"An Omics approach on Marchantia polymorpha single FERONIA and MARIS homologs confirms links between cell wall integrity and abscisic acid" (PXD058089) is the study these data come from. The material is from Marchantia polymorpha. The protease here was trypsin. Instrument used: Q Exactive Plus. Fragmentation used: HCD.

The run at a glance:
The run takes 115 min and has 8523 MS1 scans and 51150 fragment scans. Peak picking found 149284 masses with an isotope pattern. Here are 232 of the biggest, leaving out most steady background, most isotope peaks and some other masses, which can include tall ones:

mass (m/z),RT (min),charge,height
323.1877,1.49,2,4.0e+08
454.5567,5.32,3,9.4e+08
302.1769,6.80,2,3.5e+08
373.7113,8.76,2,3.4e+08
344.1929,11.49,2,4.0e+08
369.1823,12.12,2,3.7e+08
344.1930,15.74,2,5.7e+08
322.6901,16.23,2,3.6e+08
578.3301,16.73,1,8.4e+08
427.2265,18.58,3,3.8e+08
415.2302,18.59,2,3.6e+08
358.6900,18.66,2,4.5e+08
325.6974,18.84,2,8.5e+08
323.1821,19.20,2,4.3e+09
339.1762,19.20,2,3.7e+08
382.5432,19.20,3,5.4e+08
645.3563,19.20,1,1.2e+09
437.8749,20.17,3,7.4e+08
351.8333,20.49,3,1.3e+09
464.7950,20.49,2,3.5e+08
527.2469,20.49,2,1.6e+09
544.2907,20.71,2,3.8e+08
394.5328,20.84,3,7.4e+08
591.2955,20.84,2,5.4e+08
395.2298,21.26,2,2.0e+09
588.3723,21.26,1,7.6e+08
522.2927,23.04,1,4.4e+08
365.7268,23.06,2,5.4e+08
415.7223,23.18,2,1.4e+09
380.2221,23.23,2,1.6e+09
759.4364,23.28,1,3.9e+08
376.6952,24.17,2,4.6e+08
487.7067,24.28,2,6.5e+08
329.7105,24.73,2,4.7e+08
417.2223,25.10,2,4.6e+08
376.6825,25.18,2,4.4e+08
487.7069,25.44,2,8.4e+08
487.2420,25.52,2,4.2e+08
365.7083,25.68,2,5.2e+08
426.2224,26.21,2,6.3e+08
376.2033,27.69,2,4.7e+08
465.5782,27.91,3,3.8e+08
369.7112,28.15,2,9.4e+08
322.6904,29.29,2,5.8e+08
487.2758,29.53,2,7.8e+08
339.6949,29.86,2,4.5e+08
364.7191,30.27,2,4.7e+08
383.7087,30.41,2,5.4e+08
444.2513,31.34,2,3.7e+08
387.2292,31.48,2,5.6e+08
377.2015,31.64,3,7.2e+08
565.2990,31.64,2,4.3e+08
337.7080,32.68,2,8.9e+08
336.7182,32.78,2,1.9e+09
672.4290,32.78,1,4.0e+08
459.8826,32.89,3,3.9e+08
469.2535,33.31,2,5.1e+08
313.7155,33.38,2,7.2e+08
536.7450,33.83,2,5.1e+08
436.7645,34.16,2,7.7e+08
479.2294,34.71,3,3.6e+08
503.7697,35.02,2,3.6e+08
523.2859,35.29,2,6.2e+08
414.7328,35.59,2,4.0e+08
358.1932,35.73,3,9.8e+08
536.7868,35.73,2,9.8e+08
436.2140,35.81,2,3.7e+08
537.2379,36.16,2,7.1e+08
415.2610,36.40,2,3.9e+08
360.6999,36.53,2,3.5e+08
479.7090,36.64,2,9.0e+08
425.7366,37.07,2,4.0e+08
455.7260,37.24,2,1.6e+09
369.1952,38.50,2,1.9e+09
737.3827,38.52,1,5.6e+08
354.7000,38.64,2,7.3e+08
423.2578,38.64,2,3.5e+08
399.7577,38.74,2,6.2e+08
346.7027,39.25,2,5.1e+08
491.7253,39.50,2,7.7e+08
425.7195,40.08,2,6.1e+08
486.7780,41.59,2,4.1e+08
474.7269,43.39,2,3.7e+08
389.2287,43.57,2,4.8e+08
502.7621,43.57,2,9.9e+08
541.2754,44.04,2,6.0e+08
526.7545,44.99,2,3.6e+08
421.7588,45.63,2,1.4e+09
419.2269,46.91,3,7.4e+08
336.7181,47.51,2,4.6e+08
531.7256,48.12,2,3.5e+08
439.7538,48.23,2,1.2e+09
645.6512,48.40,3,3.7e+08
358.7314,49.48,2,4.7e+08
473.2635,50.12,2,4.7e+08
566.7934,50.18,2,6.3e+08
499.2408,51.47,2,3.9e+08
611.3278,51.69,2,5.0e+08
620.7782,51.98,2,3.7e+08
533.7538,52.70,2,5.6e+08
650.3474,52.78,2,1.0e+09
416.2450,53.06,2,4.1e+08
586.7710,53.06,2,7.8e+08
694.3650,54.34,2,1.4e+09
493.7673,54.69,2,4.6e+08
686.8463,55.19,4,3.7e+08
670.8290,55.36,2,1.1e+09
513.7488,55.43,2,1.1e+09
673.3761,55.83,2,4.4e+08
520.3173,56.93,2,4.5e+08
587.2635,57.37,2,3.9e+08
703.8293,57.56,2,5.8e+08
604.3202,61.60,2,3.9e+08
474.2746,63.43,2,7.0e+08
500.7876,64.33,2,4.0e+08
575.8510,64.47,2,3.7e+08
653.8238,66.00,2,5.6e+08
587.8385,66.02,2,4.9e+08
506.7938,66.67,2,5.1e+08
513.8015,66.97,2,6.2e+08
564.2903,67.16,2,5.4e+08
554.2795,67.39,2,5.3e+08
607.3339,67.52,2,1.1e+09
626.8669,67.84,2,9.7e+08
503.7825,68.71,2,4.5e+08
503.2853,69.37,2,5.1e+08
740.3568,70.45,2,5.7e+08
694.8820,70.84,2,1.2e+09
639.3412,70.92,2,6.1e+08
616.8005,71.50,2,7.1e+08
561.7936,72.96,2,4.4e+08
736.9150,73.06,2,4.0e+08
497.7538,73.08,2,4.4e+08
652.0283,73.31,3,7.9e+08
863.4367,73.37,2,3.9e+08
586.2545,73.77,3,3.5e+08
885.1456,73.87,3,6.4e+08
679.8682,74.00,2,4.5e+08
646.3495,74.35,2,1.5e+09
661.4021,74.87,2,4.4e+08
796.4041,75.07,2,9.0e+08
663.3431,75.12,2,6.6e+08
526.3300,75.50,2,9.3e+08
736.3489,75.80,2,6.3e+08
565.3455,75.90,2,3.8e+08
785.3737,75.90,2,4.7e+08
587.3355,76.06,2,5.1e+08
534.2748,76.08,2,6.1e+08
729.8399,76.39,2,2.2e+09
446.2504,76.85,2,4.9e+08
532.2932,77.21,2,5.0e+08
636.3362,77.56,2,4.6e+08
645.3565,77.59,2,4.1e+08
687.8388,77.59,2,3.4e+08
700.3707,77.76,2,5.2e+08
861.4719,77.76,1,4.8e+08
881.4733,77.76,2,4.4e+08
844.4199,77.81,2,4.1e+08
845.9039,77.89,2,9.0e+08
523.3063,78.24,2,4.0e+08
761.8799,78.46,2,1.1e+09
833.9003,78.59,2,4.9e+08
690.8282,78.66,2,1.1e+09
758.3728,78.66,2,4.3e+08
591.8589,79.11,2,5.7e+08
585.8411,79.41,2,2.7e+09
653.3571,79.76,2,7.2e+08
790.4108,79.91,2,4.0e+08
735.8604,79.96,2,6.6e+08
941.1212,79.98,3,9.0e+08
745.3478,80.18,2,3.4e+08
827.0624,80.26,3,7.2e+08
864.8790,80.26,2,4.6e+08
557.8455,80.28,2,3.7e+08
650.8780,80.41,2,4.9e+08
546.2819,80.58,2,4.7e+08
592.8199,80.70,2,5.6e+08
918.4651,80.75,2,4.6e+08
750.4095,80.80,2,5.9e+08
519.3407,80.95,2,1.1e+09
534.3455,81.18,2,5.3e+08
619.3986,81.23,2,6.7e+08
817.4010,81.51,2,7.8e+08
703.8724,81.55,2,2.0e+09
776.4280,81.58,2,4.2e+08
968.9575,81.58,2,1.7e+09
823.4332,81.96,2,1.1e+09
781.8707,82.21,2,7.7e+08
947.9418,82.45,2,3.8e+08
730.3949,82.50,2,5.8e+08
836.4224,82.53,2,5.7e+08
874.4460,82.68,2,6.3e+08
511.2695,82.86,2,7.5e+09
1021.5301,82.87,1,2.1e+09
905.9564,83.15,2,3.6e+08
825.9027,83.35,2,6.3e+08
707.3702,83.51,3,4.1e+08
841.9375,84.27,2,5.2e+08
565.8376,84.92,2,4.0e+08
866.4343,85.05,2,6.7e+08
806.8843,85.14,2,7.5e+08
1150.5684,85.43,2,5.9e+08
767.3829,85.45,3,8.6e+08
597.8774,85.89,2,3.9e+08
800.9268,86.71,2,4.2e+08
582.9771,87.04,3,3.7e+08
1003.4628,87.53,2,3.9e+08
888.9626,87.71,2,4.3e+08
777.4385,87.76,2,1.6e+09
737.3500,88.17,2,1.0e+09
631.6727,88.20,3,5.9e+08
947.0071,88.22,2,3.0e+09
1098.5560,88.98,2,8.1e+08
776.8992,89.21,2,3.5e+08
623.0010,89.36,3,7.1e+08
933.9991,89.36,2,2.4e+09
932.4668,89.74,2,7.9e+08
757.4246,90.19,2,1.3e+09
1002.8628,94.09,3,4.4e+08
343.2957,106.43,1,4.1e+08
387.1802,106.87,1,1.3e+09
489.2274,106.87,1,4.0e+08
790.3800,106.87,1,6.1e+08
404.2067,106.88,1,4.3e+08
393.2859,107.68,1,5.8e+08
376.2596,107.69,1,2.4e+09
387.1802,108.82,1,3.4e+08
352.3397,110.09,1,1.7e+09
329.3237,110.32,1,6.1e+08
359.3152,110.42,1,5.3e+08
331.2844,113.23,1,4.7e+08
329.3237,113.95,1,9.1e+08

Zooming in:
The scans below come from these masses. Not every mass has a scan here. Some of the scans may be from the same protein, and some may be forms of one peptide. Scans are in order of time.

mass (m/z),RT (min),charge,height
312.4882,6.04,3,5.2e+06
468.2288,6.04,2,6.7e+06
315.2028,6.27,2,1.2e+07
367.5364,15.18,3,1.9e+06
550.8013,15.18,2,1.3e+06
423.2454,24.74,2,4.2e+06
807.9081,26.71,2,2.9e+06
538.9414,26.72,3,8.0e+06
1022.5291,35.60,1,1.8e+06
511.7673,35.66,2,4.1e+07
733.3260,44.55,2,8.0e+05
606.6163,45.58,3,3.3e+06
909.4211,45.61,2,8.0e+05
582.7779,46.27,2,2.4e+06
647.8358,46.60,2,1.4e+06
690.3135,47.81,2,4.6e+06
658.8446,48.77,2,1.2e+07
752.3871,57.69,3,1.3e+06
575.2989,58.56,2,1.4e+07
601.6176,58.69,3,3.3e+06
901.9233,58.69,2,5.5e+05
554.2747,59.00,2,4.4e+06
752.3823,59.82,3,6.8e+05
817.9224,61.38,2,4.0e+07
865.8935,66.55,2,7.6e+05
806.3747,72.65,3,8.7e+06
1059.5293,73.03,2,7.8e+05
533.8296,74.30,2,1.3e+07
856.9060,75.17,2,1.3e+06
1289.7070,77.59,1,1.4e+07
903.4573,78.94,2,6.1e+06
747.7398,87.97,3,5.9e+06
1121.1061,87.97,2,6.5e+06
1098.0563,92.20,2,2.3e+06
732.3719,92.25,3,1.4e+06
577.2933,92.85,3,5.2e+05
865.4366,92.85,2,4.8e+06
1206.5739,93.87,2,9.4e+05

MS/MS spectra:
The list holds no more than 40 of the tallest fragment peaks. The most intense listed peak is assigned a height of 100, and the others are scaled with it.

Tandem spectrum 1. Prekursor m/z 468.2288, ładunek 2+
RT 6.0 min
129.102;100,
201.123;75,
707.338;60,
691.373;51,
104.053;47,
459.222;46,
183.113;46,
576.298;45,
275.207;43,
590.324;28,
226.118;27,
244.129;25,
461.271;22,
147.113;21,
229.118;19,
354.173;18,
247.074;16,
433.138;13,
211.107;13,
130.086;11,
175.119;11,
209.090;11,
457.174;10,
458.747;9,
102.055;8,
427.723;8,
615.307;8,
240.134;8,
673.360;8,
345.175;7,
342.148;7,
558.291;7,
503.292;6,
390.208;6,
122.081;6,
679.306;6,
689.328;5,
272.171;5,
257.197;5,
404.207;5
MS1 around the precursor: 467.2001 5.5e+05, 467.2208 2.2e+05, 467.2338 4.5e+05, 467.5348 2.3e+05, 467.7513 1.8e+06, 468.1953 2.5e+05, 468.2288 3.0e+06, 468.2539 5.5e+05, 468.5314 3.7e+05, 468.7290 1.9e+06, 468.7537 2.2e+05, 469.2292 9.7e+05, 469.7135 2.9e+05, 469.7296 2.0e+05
Leading candidate: EVMDADKK
Reliability: almost certain
Other possibilities: none
Annotated peaks: 102.06 is a1; 104.05 is immonium M; 129.10 is y1-H2O; 130.09 is y1-NH3; 147.11 is y1; 201.12 is a2; 211.11 is b2-H2O; 229.12 is b2; 244.13 is internal DK; 247.07 is internal MD; 257.20 is y2-H2O; 275.21 is y2; 342.15 is b3-H2O; 354.17 is y6++; 433.14 is internal MDAD; 457.17 is b4-H2O; 459.22 is precursor-H2O++; 461.27 is y4; 558.29 is y5-H2O; 576.30 is y5; 689.33 is y6-H2O; 707.34 is y6

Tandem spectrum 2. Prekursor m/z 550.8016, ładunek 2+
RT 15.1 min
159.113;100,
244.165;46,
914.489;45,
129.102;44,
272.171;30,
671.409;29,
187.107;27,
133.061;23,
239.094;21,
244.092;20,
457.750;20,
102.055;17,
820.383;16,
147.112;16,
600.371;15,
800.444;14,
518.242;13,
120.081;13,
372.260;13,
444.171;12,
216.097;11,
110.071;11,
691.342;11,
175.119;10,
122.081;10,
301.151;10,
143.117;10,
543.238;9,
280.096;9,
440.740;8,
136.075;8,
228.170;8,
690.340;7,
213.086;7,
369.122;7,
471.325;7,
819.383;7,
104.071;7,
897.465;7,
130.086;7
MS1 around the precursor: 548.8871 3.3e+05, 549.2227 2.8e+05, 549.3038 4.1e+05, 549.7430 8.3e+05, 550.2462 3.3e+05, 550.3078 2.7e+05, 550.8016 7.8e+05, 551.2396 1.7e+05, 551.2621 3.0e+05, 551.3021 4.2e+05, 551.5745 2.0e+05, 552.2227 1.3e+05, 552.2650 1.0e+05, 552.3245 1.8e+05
Leading candidate: SVNEAEVKPK
Reliability: almost certain
Other possibilities: none
Annotated peaks: 102.06 is immonium E; 129.10 is y1-H2O; 130.09 is y1-NH3; 147.11 is y1; 159.11 is a2; 187.11 is b2; 216.10 is internal NE-CO; 228.17 is internal VK; 244.09 is internal NE; 244.17 is y2; 301.15 is b3; 372.26 is y3; 444.17 is internal NEAE; 457.75 is y8++; 471.33 is y4; 600.37 is y5; 671.41 is y6; 800.44 is y7; 897.47 is y8-NH3; 914.49 is y8

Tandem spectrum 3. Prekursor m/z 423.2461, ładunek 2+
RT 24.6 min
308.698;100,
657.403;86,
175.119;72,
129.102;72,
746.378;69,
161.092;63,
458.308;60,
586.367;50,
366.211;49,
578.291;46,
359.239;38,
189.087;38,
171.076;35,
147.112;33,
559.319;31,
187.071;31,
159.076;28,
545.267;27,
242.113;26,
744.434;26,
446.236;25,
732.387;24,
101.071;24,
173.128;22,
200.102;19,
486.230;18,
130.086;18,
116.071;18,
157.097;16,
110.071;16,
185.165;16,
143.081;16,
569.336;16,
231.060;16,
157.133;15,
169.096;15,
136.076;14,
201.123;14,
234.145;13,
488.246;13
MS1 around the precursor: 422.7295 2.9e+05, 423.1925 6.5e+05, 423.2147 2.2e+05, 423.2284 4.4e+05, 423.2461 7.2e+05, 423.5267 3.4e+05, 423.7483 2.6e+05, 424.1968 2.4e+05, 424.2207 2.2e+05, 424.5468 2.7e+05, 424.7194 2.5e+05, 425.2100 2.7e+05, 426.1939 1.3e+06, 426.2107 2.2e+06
Leading candidate: TSAQVALR
Reliability: almost certain
Other possibilities: none
Annotated peaks: 101.07 is immonium Q; 161.09 is a2; 171.08 is b2-H2O; 175.12 is y1; 189.09 is b2; 242.11 is b3-H2O; 359.24 is y3; 458.31 is y4; 569.34 is y5-NH3; 586.37 is y5; 657.40 is y6; 744.43 is y7

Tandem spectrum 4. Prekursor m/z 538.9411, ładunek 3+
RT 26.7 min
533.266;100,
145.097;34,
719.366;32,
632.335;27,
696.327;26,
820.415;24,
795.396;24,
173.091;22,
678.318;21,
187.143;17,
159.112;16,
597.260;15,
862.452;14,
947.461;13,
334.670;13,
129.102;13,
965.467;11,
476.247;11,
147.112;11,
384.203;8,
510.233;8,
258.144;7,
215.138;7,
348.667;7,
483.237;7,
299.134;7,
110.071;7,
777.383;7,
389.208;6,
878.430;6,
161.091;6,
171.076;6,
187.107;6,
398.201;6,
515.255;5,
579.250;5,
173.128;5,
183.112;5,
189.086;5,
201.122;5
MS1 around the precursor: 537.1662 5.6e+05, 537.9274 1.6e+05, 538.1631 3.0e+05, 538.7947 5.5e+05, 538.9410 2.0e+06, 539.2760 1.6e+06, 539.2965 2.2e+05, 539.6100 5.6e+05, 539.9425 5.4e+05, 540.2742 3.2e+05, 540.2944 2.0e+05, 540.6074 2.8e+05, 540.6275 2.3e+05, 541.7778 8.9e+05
Leading candidate: TAEAHSVVTSVGSNQK
Reliability: almost certain
Other possibilities: none
Annotated peaks: 110.07 is immonium H; 129.10 is y1-H2O; 145.10 is a2; 147.11 is y1; 159.11 is internal SV-CO; 161.09 is internal TS-CO; 171.08 is internal TS-H2O; 173.09 is b2; 173.13 is internal VT-CO; 183.11 is internal VT-H2O; 187.11 is internal SV; 189.09 is internal TS; 201.12 is internal VT; 258.14 is y2-NH3; 299.13 is b6++; 348.67 is b7++; 389.21 is y3; 398.20 is b8++; 476.25 is y4; 483.24 is b10-H2O++; 510.23 is b5; 515.26 is y5-H2O; 533.27 is y5; 579.25 is b6-H2O; 597.26 is b6; 632.34 is y6; 678.32 is b7-H2O; 696.33 is b7; 719.37 is y7; 777.38 is b8-H2O; 795.40 is b8; 820.42 is y8; 878.43 is b9-H2O; 965.47 is b10-H2O

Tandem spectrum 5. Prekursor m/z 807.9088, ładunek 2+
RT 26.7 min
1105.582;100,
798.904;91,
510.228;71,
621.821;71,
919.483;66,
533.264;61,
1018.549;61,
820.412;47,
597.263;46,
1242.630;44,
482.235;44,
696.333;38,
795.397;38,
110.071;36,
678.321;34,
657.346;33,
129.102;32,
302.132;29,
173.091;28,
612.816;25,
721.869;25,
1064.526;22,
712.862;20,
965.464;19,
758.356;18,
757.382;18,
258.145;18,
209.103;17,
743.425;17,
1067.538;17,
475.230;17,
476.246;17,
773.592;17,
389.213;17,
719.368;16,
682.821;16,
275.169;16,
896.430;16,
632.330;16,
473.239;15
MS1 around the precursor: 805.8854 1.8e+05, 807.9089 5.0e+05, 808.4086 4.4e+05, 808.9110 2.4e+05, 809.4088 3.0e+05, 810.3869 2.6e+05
The same neutral mass as scan 4, at another charge and at about the same time. Shared peaks include scan 4's b7, b8, y3, y4, y5, y6, y7 and y8.
Leading candidate: TAEAHSVVTSVGSNQK
Reliability: almost certain
Other possibilities: none
Annotated peaks: 110.07 is immonium H; 129.10 is y1-H2O; 173.09 is b2; 209.10 is internal AH; 258.15 is y2-NH3; 275.17 is y2; 302.13 is b3; 389.21 is y3; 476.25 is y4; 482.24 is a5; 510.23 is b5; 533.26 is y5; 597.26 is b6; 612.82 is y12-H2O++; 621.82 is y12++; 632.33 is y6; 657.35 is y13++; 678.32 is b7-H2O; 696.33 is b7; 712.86 is y14-H2O++; 719.37 is y7; 721.87 is y14++; 757.38 is y15++; 795.40 is b8; 798.90 is precursor-H2O++; 820.41 is y8; 896.43 is b9; 919.48 is y9; 965.46 is b10-H2O; 1018.55 is y10; 1064.53 is b11-H2O; 1105.58 is y11; 1242.63 is y12

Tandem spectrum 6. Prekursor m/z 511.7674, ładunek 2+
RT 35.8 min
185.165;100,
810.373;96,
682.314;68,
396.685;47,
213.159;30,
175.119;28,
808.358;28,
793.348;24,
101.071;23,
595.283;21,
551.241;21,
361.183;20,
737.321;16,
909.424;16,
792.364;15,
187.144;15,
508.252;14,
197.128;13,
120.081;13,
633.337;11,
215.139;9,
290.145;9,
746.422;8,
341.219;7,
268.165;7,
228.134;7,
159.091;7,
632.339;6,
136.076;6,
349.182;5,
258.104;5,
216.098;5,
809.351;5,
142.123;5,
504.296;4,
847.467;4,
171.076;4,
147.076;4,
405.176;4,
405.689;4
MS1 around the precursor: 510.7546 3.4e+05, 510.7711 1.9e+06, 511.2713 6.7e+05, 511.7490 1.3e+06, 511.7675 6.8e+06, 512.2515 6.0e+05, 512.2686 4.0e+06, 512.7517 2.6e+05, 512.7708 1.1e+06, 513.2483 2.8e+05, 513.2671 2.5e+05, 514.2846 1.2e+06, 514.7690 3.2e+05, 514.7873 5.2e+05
Leading candidate: LVQSSFADR
Reliability: almost certain
Other possibilities: none
Annotated peaks: 101.07 is immonium Q; 120.08 is immonium F; 175.12 is y1; 185.17 is a2; 213.16 is b2; 216.10 is internal QS; 228.13 is internal VQ; 290.15 is y2; 341.22 is b3; 361.18 is y3; 396.69 is y7-H2O++; 405.69 is y7++; 508.25 is y4; 595.28 is y5; 682.31 is y6; 792.36 is y7-H2O; 793.35 is y7-NH3; 810.37 is y7

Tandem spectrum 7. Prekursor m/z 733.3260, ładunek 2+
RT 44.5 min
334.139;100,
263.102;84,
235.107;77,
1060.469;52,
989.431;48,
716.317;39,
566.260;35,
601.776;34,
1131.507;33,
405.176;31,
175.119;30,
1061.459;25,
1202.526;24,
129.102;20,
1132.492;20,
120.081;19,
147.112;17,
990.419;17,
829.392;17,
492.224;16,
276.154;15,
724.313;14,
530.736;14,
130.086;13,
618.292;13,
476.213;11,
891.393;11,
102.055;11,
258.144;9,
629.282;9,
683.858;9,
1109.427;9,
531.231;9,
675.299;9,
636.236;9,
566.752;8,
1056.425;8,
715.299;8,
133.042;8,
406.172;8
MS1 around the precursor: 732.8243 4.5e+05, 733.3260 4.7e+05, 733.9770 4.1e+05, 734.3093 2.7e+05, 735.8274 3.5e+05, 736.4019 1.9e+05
Leading candidate: DFAAAC(cam)LSHSEEK isolated at M+1
Reliability: almost certain
Other possibilities: none
Annotated peaks: 102.06 is immonium E; 120.08 is immonium F; 129.10 is y1-H2O; 130.09 is y1-NH3; 133.04 is immonium C(cam); 147.11 is y1; 235.11 is a2; 258.14 is y2-H2O; 263.10 is b2; 276.15 is y2; 334.14 is b3; 405.18 is b4; 476.21 is b5; 492.22 is y4; 530.74 is b10++; 566.26 is y10++; 601.78 is y11++; 629.28 is y5; 636.24 is b6; 675.30 is y12++; 716.32 is y6; 724.31 is precursor-NH3++; 829.39 is y7; 989.43 is y8; 1060.47 is b10; 1131.51 is y10; 1202.53 is y11

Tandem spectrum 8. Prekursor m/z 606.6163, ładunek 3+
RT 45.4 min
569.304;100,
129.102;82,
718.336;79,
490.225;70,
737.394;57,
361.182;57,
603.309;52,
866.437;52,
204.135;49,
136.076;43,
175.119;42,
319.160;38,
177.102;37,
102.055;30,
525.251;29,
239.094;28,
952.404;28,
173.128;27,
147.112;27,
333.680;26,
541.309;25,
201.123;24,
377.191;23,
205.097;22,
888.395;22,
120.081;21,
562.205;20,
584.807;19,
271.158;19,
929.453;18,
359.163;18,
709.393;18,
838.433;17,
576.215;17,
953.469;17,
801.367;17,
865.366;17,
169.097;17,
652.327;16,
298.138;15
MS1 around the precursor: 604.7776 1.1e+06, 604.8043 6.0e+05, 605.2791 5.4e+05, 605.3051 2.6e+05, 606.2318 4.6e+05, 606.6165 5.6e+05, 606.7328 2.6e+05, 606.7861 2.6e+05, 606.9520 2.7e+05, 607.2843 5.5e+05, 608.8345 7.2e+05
Leading candidate: SDRPLPAESM(ox)DLEGER
Reliability: almost certain
Other possibilities: none
Annotated peaks: 102.06 is immonium E; 169.10 is internal PA; 175.12 is y1; 298.14 is internal PAE; 333.68 is b6++; 359.16 is b3; 361.18 is y3; 490.23 is y4; 541.31 is a5; 569.30 is b5; 603.31 is y5; 718.34 is y6; 737.39 is b7; 865.37 is y7; 866.44 is b8; 952.40 is y8; 953.47 is b9

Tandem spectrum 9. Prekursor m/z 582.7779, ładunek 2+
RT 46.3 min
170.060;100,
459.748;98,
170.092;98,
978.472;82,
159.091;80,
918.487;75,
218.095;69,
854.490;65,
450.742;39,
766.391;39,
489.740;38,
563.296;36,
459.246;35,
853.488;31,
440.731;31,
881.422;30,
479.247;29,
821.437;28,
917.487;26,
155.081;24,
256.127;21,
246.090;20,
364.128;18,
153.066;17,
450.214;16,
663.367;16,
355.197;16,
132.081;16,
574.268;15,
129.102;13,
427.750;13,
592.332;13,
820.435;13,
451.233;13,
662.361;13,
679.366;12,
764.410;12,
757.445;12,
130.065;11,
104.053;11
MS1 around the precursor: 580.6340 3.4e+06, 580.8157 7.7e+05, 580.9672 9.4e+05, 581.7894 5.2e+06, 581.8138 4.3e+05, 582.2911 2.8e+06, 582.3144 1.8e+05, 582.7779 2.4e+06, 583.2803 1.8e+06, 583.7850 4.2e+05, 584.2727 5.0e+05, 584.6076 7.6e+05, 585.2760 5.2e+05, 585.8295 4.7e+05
Leading candidate: WPDSSISSTGK
Reliability: almost certain
Other possibilities: none
Annotated peaks: 129.10 is y1-H2O; 159.09 is immonium W; 479.25 is y5; 489.74 is y10++; 574.27 is precursor-NH3++; 592.33 is y6; 679.37 is y7; 766.39 is y8; 881.42 is y9; 978.47 is y10
Probable second peptide in the scan: NMPGTVIAM(ox)GR (2+), giving 246.09 is b2; 450.21 is y4; 563.30 is y5; 662.36 is y6; 820.44 is y8; 917.49 is y9

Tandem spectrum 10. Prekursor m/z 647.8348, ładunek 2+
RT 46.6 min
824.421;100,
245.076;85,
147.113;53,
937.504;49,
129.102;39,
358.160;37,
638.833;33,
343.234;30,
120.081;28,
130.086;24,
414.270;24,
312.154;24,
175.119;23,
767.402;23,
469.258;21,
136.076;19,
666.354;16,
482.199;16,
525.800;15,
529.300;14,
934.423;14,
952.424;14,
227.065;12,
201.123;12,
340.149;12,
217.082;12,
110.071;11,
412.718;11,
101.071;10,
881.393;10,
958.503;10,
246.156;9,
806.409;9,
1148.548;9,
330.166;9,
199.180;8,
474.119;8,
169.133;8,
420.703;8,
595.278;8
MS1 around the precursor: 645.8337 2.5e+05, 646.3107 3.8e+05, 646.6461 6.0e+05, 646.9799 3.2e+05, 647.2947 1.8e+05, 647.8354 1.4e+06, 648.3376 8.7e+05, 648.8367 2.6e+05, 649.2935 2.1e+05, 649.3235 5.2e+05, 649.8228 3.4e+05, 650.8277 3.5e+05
Leading candidate: EDILGTHDAPVK
Reliability: almost certain
Other possibilities: none
Annotated peaks: 110.07 is immonium H; 129.10 is y1-H2O; 130.09 is y1-NH3; 147.11 is y1; 217.08 is a2; 227.07 is b2-H2O; 245.08 is b2; 330.17 is a3; 340.15 is b3-H2O; 343.23 is y3; 358.16 is b3; 412.72 is y8++; 414.27 is y4; 469.26 is y9++; 525.80 is y10++; 529.30 is y5; 638.83 is precursor-H2O++; 666.35 is y6; 767.40 is y7; 806.41 is y8-H2O; 824.42 is y8; 881.39 is b8; 934.42 is b9-H2O; 937.50 is y9; 952.42 is b9; 1148.55 is b11

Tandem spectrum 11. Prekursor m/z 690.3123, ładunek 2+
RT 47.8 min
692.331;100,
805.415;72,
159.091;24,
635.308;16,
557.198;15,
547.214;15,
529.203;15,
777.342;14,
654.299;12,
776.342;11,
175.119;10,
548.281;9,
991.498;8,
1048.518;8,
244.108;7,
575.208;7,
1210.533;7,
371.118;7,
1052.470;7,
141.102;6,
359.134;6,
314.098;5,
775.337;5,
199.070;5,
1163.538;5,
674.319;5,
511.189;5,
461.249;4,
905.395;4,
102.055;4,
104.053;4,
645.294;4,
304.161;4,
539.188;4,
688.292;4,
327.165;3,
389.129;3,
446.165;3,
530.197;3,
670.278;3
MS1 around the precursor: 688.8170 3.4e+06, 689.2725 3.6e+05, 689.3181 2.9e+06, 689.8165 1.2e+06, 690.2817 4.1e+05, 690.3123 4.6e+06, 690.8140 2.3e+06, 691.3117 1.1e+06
Leading candidate: ESDGWLGSSSGAAR
Reliability: almost certain
Other possibilities: none
Annotated peaks: 102.06 is a1; 159.09 is immonium W; 175.12 is y1; 199.07 is b2-H2O; 244.11 is internal GW; 314.10 is b3-H2O; 359.13 is internal DGW; 371.12 is b4-H2O; 389.13 is b4; 446.17 is internal SDGW; 461.25 is y5; 547.21 is a5; 548.28 is y6; 557.20 is b5-H2O; 575.21 is b5; 635.31 is y7; 670.28 is b6-H2O; 674.32 is y8-H2O; 688.29 is b6; 692.33 is y8; 805.42 is y9; 991.50 is y10; 1048.52 is y11; 1163.54 is y12

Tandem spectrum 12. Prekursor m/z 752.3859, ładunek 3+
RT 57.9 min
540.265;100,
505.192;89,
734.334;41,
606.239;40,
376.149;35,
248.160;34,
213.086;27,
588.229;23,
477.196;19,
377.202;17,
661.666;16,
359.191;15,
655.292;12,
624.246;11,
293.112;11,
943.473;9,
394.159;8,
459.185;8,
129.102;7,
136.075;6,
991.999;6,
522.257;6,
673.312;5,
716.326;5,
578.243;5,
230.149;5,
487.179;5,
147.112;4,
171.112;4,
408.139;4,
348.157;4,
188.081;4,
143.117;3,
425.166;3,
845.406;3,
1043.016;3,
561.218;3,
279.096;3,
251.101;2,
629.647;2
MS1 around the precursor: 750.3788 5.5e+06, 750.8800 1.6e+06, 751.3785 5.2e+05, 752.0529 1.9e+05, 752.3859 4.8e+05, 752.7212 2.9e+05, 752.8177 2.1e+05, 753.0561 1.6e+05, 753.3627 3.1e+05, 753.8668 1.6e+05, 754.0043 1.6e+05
Leading candidate: AVTPPVTISTRPSDDSNNGVAR isolated at M+1
Reliability: about even
Other possibilities: none
Annotated peaks: 143.12 is a2; 171.11 is b2; 359.19 is y7++; 661.67 is y19+++; 845.41 is y16++; 943.47 is y18++; 992.00 is y19++

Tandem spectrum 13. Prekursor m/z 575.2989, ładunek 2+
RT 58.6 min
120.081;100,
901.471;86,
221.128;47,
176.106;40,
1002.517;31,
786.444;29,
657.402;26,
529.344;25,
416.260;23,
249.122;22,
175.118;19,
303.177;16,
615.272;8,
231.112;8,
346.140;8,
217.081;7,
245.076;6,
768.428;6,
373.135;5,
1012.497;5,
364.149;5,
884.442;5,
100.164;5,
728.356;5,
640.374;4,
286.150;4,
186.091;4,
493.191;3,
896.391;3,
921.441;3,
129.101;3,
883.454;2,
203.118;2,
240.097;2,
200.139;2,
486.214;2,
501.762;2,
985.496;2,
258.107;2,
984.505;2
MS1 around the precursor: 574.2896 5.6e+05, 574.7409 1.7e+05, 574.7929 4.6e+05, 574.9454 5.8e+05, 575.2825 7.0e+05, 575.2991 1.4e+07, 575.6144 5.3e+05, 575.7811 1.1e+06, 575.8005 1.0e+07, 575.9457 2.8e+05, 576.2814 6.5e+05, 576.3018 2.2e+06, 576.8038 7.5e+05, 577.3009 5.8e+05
Leading candidate: FTDEQLLQR
Reliability: almost certain
Other possibilities: none
Annotated peaks: 120.08 is immonium F; 175.12 is y1; 217.08 is internal TD; 221.13 is a2; 231.11 is b2-H2O; 240.10 is internal EQ-H2O; 245.08 is internal DE; 249.12 is b2; 258.11 is internal EQ; 286.15 is y2-NH3; 303.18 is y2; 346.14 is b3-H2O; 364.15 is b3; 373.14 is internal DEQ; 416.26 is y3; 486.21 is internal DEQL; 493.19 is b4; 501.76 is y8++; 529.34 is y4; 640.37 is y5-NH3; 657.40 is y5; 768.43 is y6-H2O; 786.44 is y6; 883.45 is y7-H2O; 884.44 is y7-NH3; 901.47 is y7; 984.51 is y8-H2O; 985.50 is y8-NH3; 1002.52 is y8

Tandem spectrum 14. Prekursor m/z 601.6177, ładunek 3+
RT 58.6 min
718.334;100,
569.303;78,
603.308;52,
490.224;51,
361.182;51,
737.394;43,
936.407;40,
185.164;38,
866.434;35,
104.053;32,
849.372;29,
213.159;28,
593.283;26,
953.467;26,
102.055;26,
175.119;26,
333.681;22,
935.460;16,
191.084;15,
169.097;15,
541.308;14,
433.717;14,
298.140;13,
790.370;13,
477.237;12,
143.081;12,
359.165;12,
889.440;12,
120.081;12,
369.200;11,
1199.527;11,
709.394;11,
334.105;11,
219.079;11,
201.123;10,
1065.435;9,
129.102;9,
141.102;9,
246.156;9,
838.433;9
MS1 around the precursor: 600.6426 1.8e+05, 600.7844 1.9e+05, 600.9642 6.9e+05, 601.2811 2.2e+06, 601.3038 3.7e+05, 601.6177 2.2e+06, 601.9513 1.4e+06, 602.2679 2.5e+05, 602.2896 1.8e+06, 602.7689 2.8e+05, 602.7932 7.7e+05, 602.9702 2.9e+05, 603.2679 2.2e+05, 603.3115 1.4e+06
Leading candidate: SDRPLPAESMDLEGER isolated at M+1
Reliability: almost certain
Other possibilities: none
Annotated peaks: 102.06 is immonium E; 104.05 is immonium M; 141.10 is internal PA-CO; 169.10 is internal PA; 175.12 is y1; 191.08 is internal SM-CO; 219.08 is internal SM; 298.14 is internal PAE; 333.68 is b6++; 334.11 is internal SMD; 359.17 is b3; 361.18 is y3; 369.20 is b7++; 433.72 is b8++; 477.24 is b9++; 490.22 is y4; 541.31 is a5; 569.30 is b5; 603.31 is y5; 709.39 is a7; 718.33 is y6; 737.39 is b7; 849.37 is y7; 866.43 is b8; 935.46 is b9-H2O; 936.41 is y8; 953.47 is b9; 1199.53 is b11

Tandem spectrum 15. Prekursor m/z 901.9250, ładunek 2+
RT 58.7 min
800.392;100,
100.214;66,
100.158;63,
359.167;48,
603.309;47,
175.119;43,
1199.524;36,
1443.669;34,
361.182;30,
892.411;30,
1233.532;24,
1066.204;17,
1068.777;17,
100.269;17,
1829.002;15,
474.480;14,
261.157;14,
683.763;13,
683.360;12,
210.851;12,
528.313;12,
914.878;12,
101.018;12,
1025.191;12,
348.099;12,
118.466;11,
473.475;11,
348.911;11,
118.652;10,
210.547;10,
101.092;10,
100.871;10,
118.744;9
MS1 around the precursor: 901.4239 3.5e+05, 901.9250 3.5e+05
Leading candidate: SDRPLPAESMDLEGER isolated at M+1
Reliability: highly likely
Other possibilities: none
Annotated peaks: 175.12 is y1; 359.17 is b3; 361.18 is y3; 603.31 is y5; 800.39 is y14++; 892.41 is precursor-H2O++; 1199.52 is b11; 1233.53 is y11; 1443.67 is y13

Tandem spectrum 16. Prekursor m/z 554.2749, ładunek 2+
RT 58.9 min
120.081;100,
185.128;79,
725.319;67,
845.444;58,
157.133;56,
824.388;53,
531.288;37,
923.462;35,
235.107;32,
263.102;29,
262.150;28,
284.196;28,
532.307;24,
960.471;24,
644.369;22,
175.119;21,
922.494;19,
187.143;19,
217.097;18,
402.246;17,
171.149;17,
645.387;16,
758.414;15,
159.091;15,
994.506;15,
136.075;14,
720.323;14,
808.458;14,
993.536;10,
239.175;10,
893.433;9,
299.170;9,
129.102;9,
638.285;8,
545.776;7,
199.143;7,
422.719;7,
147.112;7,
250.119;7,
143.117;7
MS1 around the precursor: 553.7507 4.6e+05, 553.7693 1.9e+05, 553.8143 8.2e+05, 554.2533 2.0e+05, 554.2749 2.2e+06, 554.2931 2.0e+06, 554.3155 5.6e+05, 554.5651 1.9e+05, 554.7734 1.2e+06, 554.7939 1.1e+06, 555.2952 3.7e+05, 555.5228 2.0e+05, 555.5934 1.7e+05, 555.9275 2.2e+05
Leading candidate: FDSNLENLR
Reliability: almost certain
Other possibilities: none
Annotated peaks: 120.08 is immonium F; 175.12 is y1; 235.11 is a2; 263.10 is b2; 402.25 is y3; 531.29 is y4; 644.37 is y5; 758.41 is y6; 845.44 is y7; 960.47 is y8
Probable second peptide in the scan: IANYISGLQK (2+), giving 147.11 is y1; 185.13 is b2; 299.17 is b3; 532.31 is y5; 645.39 is y6; 808.46 is y7; 922.49 is y8; 993.54 is y9

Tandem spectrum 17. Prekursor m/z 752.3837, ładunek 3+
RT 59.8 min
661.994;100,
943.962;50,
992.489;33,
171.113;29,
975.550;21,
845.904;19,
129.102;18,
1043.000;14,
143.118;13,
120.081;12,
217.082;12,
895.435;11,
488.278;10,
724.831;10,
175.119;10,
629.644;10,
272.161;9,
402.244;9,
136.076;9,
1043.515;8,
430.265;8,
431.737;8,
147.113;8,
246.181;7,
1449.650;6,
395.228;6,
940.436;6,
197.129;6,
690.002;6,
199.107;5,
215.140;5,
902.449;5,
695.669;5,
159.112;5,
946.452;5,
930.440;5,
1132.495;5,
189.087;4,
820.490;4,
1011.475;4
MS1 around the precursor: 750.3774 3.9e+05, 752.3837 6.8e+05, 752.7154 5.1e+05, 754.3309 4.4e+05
Leading candidate: AVTPPVTISTRPSDDSNN(deam)GVAR
Reliability: more likely than not
Other possibilities: AVTPPVTISTRPSDDSN(deam)NGVAR, less likely
Annotated peaks for the first candidate: 143.12 is a2; 171.11 is b2; 175.12 is y1; 272.16 is b3; 395.23 is internal VTPP; 402.24 is y4; 661.99 is y19+++; 845.90 is y16++; 895.44 is y17++; 943.96 is y18++; 992.49 is y19++; 1043.00 is y20++; 1132.50 is y11

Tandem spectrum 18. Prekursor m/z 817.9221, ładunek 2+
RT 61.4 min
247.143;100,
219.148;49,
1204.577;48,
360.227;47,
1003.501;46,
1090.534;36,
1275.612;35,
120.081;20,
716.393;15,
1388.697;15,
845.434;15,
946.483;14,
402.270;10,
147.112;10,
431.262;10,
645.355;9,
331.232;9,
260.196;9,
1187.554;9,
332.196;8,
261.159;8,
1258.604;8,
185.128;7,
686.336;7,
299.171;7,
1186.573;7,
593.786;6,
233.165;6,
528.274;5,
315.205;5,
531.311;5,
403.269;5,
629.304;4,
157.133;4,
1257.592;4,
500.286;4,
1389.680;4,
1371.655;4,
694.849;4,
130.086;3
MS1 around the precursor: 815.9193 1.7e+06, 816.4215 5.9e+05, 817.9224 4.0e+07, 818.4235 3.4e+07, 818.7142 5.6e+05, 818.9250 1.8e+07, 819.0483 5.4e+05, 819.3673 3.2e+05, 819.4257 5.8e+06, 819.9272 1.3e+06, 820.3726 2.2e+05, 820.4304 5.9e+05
Leading candidate: VFLANSGTEANEAAIK
Reliability: almost certain
Other possibilities: none
Annotated peaks: 120.08 is immonium F; 130.09 is y1-NH3; 147.11 is y1; 157.13 is internal LA-CO; 185.13 is internal LA; 219.15 is a2; 233.17 is internal FL-CO; 247.14 is b2; 260.20 is y2; 261.16 is internal FL; 299.17 is internal LAN; 331.23 is y3; 332.20 is internal FLA; 360.23 is b3; 402.27 is y4; 403.27 is a4; 431.26 is b4; 528.27 is b5-NH3; 531.31 is y5; 593.79 is y12-H2O++; 629.30 is y13-H2O++; 645.36 is y6; 686.34 is y14-NH3++; 694.85 is y14++; 716.39 is y7; 845.43 is y8; 946.48 is y9; 1003.50 is y10; 1090.53 is y11; 1186.57 is y12-H2O; 1187.55 is y12-NH3; 1204.58 is y12; 1257.59 is y13-H2O; 1275.61 is y13; 1388.70 is y14

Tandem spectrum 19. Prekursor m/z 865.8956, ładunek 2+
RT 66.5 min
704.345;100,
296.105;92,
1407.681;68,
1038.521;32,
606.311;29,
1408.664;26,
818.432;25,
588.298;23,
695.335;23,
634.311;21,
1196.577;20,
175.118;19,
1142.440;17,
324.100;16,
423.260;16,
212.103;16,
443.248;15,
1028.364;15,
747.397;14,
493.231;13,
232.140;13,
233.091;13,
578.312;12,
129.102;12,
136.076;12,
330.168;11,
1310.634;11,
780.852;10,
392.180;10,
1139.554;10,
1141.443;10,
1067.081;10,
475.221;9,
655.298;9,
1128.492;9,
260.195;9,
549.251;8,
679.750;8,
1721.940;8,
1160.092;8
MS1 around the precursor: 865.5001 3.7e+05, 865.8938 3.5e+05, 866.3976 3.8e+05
Leading candidate: C(cam)YPNGTGYALSSVEGR
Reliability: almost certain
Other possibilities: none
Annotated peaks: 136.08 is immonium Y; 175.12 is y1; 212.10 is internal PN; 232.14 is y2; 296.11 is a2; 324.10 is b2; 634.31 is y6; 695.34 is y14-H2O++; 704.35 is y14++; 747.40 is y7; 818.43 is y8; 1038.52 is y10; 1139.55 is y11; 1196.58 is y12; 1310.63 is y13; 1407.68 is y14

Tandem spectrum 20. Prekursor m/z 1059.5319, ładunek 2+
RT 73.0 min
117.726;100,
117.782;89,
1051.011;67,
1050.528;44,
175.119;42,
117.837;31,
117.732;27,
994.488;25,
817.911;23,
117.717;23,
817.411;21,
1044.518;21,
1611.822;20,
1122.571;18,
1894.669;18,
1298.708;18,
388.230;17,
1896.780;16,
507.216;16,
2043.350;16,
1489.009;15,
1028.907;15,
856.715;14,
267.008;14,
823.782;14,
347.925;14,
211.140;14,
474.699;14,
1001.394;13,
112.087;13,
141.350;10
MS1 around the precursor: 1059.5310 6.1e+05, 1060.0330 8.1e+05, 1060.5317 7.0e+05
Leading candidate: unknown

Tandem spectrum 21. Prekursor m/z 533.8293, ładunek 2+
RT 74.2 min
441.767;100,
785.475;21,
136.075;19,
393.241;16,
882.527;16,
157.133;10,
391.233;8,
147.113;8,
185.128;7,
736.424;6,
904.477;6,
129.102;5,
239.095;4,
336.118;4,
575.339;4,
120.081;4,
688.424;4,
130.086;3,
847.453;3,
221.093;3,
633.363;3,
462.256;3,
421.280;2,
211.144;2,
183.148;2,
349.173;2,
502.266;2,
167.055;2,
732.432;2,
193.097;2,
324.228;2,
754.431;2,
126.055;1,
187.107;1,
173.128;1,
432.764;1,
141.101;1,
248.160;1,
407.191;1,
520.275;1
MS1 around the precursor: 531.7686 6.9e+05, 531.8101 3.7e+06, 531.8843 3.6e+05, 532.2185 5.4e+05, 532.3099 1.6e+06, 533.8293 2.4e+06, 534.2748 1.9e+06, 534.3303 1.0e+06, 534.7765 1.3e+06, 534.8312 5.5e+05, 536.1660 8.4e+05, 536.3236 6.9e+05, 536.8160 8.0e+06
Leading candidate: LAPPLIISDK
Reliability: almost certain
Other possibilities: none
Annotated peaks: 129.10 is y1-H2O; 130.09 is y1-NH3; 147.11 is y1; 157.13 is a2; 183.15 is internal PL-CO; 185.13 is b2; 211.14 is internal PL; 324.23 is internal PLI; 349.17 is y3; 393.24 is y7++; 421.28 is internal PPLI; 432.76 is y8-H2O++; 441.77 is y8++; 462.26 is y4; 575.34 is y5; 688.42 is y6; 785.48 is y7; 882.53 is y8
Probable second peptide in the scan: YGDVLEPFK (2+), giving 221.09 is b2; 336.12 is b3; 391.23 is y3; 520.28 is y4; 633.36 is y5; 732.43 is y6; 847.45 is y7; 904.48 is y8

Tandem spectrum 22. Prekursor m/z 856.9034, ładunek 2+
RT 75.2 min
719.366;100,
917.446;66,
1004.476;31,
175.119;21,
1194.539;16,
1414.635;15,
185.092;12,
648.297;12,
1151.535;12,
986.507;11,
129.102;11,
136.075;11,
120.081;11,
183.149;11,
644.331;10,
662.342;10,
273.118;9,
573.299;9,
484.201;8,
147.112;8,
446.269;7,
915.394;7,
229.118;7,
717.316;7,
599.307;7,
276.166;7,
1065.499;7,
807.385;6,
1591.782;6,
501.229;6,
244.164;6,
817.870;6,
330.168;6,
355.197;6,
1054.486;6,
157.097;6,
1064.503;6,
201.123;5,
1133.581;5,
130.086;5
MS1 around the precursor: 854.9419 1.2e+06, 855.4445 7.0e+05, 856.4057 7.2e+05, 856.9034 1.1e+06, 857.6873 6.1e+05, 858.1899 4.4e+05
Leading candidate: unassigned

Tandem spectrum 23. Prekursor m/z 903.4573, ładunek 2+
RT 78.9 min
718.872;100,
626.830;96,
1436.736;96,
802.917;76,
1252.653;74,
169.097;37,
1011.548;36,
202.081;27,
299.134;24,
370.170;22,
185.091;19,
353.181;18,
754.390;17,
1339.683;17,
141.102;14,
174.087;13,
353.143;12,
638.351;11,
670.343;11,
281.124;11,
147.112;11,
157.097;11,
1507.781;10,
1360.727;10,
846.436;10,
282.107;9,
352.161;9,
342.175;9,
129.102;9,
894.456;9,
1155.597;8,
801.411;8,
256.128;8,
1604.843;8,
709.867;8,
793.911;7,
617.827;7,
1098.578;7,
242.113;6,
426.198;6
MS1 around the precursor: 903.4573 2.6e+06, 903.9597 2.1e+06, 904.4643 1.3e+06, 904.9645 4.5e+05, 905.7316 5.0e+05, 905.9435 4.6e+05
Leading candidate: NSPAPSPGSPLYSSGFLK
Reliability: almost certain
Other possibilities: none
Annotated peaks: 129.10 is y1-H2O; 141.10 is internal PA-CO; 147.11 is y1; 157.10 is internal SP-CO; 169.10 is internal PA; 174.09 is a2; 185.09 is internal SP; 202.08 is b2; 242.11 is internal SPG; 256.13 is internal SPA; 281.12 is b3-H2O; 282.11 is b3-NH3; 299.13 is b3; 342.18 is a4; 352.16 is b4-H2O; 353.14 is b4-NH3; 353.18 is internal SPAP; 370.17 is b4; 426.20 is internal PSPGS; 617.83 is y12-H2O++; 626.83 is y12++; 638.35 is y6; 670.34 is y13++; 709.87 is y14-H2O++; 718.87 is y14++; 754.39 is y15++; 793.91 is y16-H2O++; 801.41 is y7; 802.92 is y16++; 846.44 is y17++; 894.46 is precursor-H2O++; 1011.55 is y9; 1098.58 is y10; 1155.60 is y11; 1252.65 is y12; 1339.68 is y13; 1436.74 is y14; 1507.78 is y15

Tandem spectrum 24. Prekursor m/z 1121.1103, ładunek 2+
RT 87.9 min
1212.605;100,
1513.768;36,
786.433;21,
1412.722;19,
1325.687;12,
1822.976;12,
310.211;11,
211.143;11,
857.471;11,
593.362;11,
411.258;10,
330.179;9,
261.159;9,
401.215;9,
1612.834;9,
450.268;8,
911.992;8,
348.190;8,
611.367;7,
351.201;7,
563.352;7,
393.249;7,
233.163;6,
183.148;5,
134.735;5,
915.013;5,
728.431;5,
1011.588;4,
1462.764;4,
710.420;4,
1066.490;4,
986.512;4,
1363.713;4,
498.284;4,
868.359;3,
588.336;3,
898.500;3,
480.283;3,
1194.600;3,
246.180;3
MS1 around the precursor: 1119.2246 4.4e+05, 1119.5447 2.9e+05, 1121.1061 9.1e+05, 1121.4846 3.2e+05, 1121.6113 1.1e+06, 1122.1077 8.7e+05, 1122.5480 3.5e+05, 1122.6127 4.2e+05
Leading candidate: LFSAPLVTSLPEEAPTGADVVK
Reliability: highly likely
Other possibilities: none
Annotated peaks: 183.15 is internal PL-CO; 211.14 is internal PL; 233.16 is a2; 246.18 is y2; 261.16 is b2; 310.21 is internal PLV; 330.18 is b3-H2O; 348.19 is b3; 401.22 is b4-H2O; 411.26 is internal PLVT; 588.34 is y6; 710.42 is b7-H2O; 728.43 is b7; 786.43 is y8; 857.47 is y9; 898.50 is b9-H2O; 911.99 is y18++; 986.51 is y10; 1011.59 is b10-H2O; 1194.60 is y12-H2O; 1212.61 is y12; 1325.69 is y13; 1412.72 is y14; 1513.77 is y15; 1612.83 is y16; 1822.98 is y18

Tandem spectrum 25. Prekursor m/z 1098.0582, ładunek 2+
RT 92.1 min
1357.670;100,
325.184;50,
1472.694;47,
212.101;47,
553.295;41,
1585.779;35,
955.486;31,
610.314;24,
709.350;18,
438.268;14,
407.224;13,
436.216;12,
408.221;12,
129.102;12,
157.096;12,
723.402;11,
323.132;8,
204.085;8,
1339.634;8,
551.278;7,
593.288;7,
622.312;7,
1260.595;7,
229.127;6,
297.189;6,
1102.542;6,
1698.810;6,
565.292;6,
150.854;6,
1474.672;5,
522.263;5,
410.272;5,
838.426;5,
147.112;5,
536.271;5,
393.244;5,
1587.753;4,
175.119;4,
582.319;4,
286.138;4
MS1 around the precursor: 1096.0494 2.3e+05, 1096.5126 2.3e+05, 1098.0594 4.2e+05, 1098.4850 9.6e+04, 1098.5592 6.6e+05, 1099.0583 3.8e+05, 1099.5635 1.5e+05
Leading candidate: GVEPNIIDPGTFFVSAGSPYK
Reliability: almost certain
Other possibilities: none
Annotated peaks: 129.10 is a2; 147.11 is y1; 157.10 is b2; 212.10 is internal PN; 286.14 is b3; 325.18 is internal PNI; 407.22 is y3; 438.27 is internal PNII; 551.28 is y5; 553.30 is internal PNIID; 582.32 is a6; 593.29 is b6-NH3; 610.31 is b6; 622.31 is y6; 709.35 is y7; 723.40 is b7; 838.43 is b8; 955.49 is y9; 1102.54 is y10; 1357.67 is y13; 1472.69 is y14; 1585.78 is y15

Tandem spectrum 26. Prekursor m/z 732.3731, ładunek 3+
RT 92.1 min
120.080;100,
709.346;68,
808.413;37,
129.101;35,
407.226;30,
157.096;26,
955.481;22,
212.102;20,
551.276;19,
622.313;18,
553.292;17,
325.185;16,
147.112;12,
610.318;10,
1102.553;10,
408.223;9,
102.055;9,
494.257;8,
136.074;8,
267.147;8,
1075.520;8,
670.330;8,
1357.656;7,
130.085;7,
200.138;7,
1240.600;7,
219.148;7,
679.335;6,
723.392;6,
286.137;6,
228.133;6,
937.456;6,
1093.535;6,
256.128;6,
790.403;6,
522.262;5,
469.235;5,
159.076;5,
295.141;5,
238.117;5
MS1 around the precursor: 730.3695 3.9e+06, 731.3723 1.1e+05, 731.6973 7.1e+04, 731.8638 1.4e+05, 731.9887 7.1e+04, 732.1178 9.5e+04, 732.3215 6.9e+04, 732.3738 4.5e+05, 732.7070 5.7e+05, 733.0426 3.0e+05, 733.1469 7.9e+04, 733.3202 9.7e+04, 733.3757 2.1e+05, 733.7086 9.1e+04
Same neutral mass as scan 25, in a different charge state and at about the same time. Shared peaks include scan 25's y1, y3, y5, y6, y7, y9, y10 and y13.
Leading candidate: GVEPNIIDPGTFFVSAGSPYK
Reliability: almost certain
Other possibilities: none
Annotated peaks: 102.06 is immonium E; 120.08 is immonium F; 129.10 is a2; 130.09 is y1-NH3; 136.07 is immonium Y; 147.11 is y1; 157.10 is b2; 159.08 is internal GT; 200.14 is internal NI-CO; 212.10 is internal PN; 228.13 is internal NI; 238.12 is internal PGT-H2O; 256.13 is internal PGT; 267.15 is internal FF-CO; 286.14 is b3; 295.14 is internal FF; 325.19 is internal PNI; 407.23 is y3; 469.24 is y9-H2O++; 494.26 is y4; 551.28 is y5; 553.29 is internal PNIID; 610.32 is b6; 622.31 is y6; 670.33 is y13-H2O++; 679.34 is y13++; 709.35 is y7; 723.39 is b7; 790.40 is y8-H2O; 808.41 is y8; 937.46 is y9-H2O; 955.48 is y9; 1075.52 is b11-H2O; 1093.54 is b11; 1102.55 is y10; 1240.60 is b12; 1357.66 is y13

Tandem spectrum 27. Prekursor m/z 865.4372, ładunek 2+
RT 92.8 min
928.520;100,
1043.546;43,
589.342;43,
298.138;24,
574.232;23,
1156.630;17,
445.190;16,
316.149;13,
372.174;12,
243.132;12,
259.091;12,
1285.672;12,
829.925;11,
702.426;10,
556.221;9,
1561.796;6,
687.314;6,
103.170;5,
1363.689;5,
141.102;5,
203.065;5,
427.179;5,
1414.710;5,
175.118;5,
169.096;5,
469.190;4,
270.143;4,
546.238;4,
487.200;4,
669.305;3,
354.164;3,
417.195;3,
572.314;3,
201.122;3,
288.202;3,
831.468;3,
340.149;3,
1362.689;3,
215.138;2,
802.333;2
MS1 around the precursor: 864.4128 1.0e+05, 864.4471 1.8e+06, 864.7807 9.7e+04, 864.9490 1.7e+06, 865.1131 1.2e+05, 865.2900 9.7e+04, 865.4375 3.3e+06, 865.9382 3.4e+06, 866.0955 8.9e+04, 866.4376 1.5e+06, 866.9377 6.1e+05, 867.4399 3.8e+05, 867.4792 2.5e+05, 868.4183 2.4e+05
Leading candidate: DSLEEIDPELPGFLR
Reliability: almost certain
Other possibilities: none
Annotated peaks: 175.12 is y1; 201.12 is internal SL; 203.07 is b2; 215.14 is internal LE-CO; 243.13 is internal LE; 259.09 is internal EE; 288.20 is y2; 298.14 is b3-H2O; 316.15 is b3; 354.16 is internal LEE-H2O; 372.17 is internal LEE; 417.20 is a4; 427.18 is b4-H2O; 445.19 is b4; 487.20 is internal EEID; 546.24 is a5; 556.22 is b5-H2O; 572.31 is y5-NH3; 574.23 is b5; 589.34 is y5; 669.31 is b6-H2O; 687.31 is b6; 702.43 is y6; 831.47 is y7; 928.52 is y8; 1043.55 is y9; 1156.63 is y10; 1285.67 is y11; 1414.71 is y12

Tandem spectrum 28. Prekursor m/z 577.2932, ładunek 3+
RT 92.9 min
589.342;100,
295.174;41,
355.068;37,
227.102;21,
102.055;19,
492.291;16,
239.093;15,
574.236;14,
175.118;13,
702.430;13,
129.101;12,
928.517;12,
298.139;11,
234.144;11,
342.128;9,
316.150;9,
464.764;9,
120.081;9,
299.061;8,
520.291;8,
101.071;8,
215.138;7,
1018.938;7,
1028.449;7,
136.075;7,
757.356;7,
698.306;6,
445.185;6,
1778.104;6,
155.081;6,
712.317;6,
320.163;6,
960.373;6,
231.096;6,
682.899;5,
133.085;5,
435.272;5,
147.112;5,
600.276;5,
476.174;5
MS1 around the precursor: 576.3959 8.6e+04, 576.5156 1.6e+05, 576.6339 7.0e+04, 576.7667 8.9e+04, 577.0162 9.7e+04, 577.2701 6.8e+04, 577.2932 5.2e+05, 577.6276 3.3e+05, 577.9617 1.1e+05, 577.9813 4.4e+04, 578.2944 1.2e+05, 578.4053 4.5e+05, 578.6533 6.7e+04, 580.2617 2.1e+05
The same neutral mass as scan 27, in a different charge state and at about the same time. The peaks in common include scan 27's b3, b4, b5, y1, y5, y6 and y8.
Leading candidate: DSLEEIDPELPGFLR
Reliability: almost certain
Other possibilities: none
Annotated peaks: 102.06 is immonium E; 120.08 is immonium F; 155.08 is internal PG; 175.12 is y1; 227.10 is internal PE; 295.17 is y5++; 298.14 is b3-H2O; 316.15 is b3; 342.13 is internal DPE; 435.27 is y3; 445.19 is b4; 464.76 is y8++; 492.29 is y4; 574.24 is b5; 589.34 is y5; 702.43 is y6; 928.52 is y8; 1028.45 is b9

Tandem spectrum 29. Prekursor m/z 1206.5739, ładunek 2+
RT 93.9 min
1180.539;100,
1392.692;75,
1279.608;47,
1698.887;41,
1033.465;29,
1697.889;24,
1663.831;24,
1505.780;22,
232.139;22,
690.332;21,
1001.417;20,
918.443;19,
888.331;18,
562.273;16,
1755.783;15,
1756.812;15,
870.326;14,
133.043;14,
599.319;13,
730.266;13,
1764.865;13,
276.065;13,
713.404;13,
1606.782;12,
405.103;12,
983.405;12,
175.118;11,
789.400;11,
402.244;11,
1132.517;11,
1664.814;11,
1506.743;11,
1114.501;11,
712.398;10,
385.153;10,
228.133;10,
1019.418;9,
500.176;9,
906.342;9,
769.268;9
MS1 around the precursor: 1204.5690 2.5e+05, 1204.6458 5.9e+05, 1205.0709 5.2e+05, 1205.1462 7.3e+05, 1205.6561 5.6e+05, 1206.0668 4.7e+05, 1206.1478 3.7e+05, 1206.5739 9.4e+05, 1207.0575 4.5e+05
Leading candidate: ELC(cam)DETGTILVFDEVQC(cam)GLGR isolated at M+1
Reliability: highly likely
Other possibilities: none
Annotated peaks: 133.04 is immonium C(cam); 175.12 is y1; 228.13 is internal VQ; 232.14 is y2; 276.07 is internal C(cam)D; 385.15 is b3-H2O; 402.24 is y4; 405.10 is internal C(cam)DE; 500.18 is b4-H2O; 562.27 is y5; 690.33 is y6; 730.27 is b6-H2O; 789.40 is y7; 888.33 is b8-H2O; 906.34 is b8; 918.44 is y8; 1001.42 is b9-H2O; 1019.42 is b9; 1033.47 is y9; 1114.50 is b10-H2O; 1132.52 is b10; 1180.54 is y10; 1279.61 is y11; 1392.69 is y12; 1505.78 is y13; 1663.83 is y15; 1764.87 is y16

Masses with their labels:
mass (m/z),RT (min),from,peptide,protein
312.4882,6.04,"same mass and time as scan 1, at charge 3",EVMDADKK,Uncharacterized protein (A0A176WDP0)
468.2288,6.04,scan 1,EVMDADKK,Uncharacterized protein (A0A176WDP0)
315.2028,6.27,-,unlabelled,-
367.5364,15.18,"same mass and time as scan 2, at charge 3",SVNEAEVKPK,Uncharacterized protein (A0A176VNZ6)
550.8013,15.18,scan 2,SVNEAEVKPK,Uncharacterized protein (A0A176VNZ6)
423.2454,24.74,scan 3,TSAQVALR,NADP-dependent oxidoreductase domain-containing protein (A0A176VSN9)
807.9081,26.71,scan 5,TAEAHSVVTSVGSNQK,ubiquitinyl hydrolase 1 (A0A176WDZ8)
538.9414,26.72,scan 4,TAEAHSVVTSVGSNQK,ubiquitinyl hydrolase 1 (A0A176WDZ8)
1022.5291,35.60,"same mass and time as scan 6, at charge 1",LVQSSFADR,Uncharacterized protein (A0A176WDP0)
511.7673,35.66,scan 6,LVQSSFADR,Uncharacterized protein (A0A176WDP0)
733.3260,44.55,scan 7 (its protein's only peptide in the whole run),DFAAAC(cam)LSHSEEK isolated at M+1,NLGase (A0A176WHC6) (rests on one peptide)
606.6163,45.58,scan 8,SDRPLPAESM(ox)DLEGER,ubiquitinyl hydrolase 1 (A0A176WDZ8)
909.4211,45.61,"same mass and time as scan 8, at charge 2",SDRPLPAESM(ox)DLEGER,ubiquitinyl hydrolase 1 (A0A176WDZ8)
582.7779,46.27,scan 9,WPDSSISSTGK,ubiquitinyl hydrolase 1 (A0A176WDZ8)
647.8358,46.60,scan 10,EDILGTHDAPVK,Uncharacterized protein (A0A176VNZ6)
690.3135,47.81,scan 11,ESDGWLGSSSGAAR,ubiquitinyl hydrolase 1 (A0A176WDZ8)
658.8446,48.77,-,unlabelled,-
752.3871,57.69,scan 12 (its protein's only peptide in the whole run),AVTPPVTISTRPSDDSNNGVAR isolated at M+1 (uncertain),"Uncharacterized protein (A0A176VTR3), if the peptide is right (rests on one peptide)"
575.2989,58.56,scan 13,FTDEQLLQR,DUF6817 domain-containing protein (A0A176VJI5)
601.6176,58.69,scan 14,SDRPLPAESMDLEGER isolated at M+1,ubiquitinyl hydrolase 1 (A0A176WDZ8)
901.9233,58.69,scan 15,SDRPLPAESMDLEGER isolated at M+1,ubiquitinyl hydrolase 1 (A0A176WDZ8)
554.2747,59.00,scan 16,FDSNLENLR,Phosphatidylinositol-specific phospholipase C X domain-containing protein (A0AAF6BVW3)
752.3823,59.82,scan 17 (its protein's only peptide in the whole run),AVTPPVTISTRPSDDSNN(deam)GVAR (site uncertain),Uncharacterized protein (A0A176VTR3) (rests on one peptide)
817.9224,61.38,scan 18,VFLANSGTEANEAAIK,Uncharacterized protein (A0A176WDP0)
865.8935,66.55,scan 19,C(cam)YPNGTGYALSSVEGR,Uncharacterized protein (A0A176VNZ6)
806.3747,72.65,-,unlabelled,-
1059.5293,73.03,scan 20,unlabelled,-
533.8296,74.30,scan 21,LAPPLIISDK,Uncharacterized protein (A0A176WDP0)
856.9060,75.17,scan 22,unlabelled,-
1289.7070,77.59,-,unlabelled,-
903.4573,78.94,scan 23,NSPAPSPGSPLYSSGFLK,Phosphatidylinositol-specific phospholipase C X domain-containing protein (A0AAF6BVW3)
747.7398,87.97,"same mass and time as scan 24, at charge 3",LFSAPLVTSLPEEAPTGADVVK,ubiquitinyl hydrolase 1 (A0A176WDZ8)
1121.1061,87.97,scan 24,LFSAPLVTSLPEEAPTGADVVK,ubiquitinyl hydrolase 1 (A0A176WDZ8)
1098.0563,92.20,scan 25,GVEPNIIDPGTFFVSAGSPYK,NADP-dependent oxidoreductase domain-containing protein (A0A176VSN9)
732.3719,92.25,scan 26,GVEPNIIDPGTFFVSAGSPYK,NADP-dependent oxidoreductase domain-containing protein (A0A176VSN9)
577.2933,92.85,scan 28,DSLEEIDPELPGFLR,DUF6817 domain-containing protein (A0A176VJI5)
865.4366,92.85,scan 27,DSLEEIDPELPGFLR,DUF6817 domain-containing protein (A0A176VJI5)
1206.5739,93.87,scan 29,ELC(cam)DETGTILVFDEVQC(cam)GLGR isolated at M+1,Uncharacterized protein (A0A176WDP0)

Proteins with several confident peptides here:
- Scans 1, 6, 18, 21 and 29: 5 peptides of Uncharacterized protein (AXG93_1962s1670, A0A176WDP0). These scans cover residues 86-93, 171-195, 306-326 and 468-477 of its 495 residues.
- Scans 2, 10 and 19: 3 peptides of Uncharacterized protein (AXG93_2318s1240, A0A176VNZ6). These scans cover residues 91-102, 189-204 and 317-326 of its 333 residues.
- Scans 3, 25 and 26: 2 peptides of NADP-dependent oxidoreductase domain-containing protein (AXG93_369s1240, A0A176VSN9). These scans cover residues 246-253 and 293-313 of its 322 residues.
- Scans 4, 5, 8, 9, 11, 14, 15 and 24: 5 peptides of ubiquitinyl hydrolase 1 (AXG93_3128s1050, A0A176WDZ8). These scans cover residues 250-260, 320-333, 638-659, 671-686 and 974-989 of its 1009 residues.
- Scans 13, 27 and 28: 2 peptides of DUF6817 domain-containing protein (AXG93_1520s1090, A0A176VJI5). These scans cover residues 31-45 and 143-151 of its 486 residues.
- Scans 16 and 23: 2 peptides of Phosphatidylinositol-specific phospholipase C X domain-containing protein (Mp_7g03830, A0AAF6BVW3). These scans cover residues 195-212 and 225-233 of its 337 residues.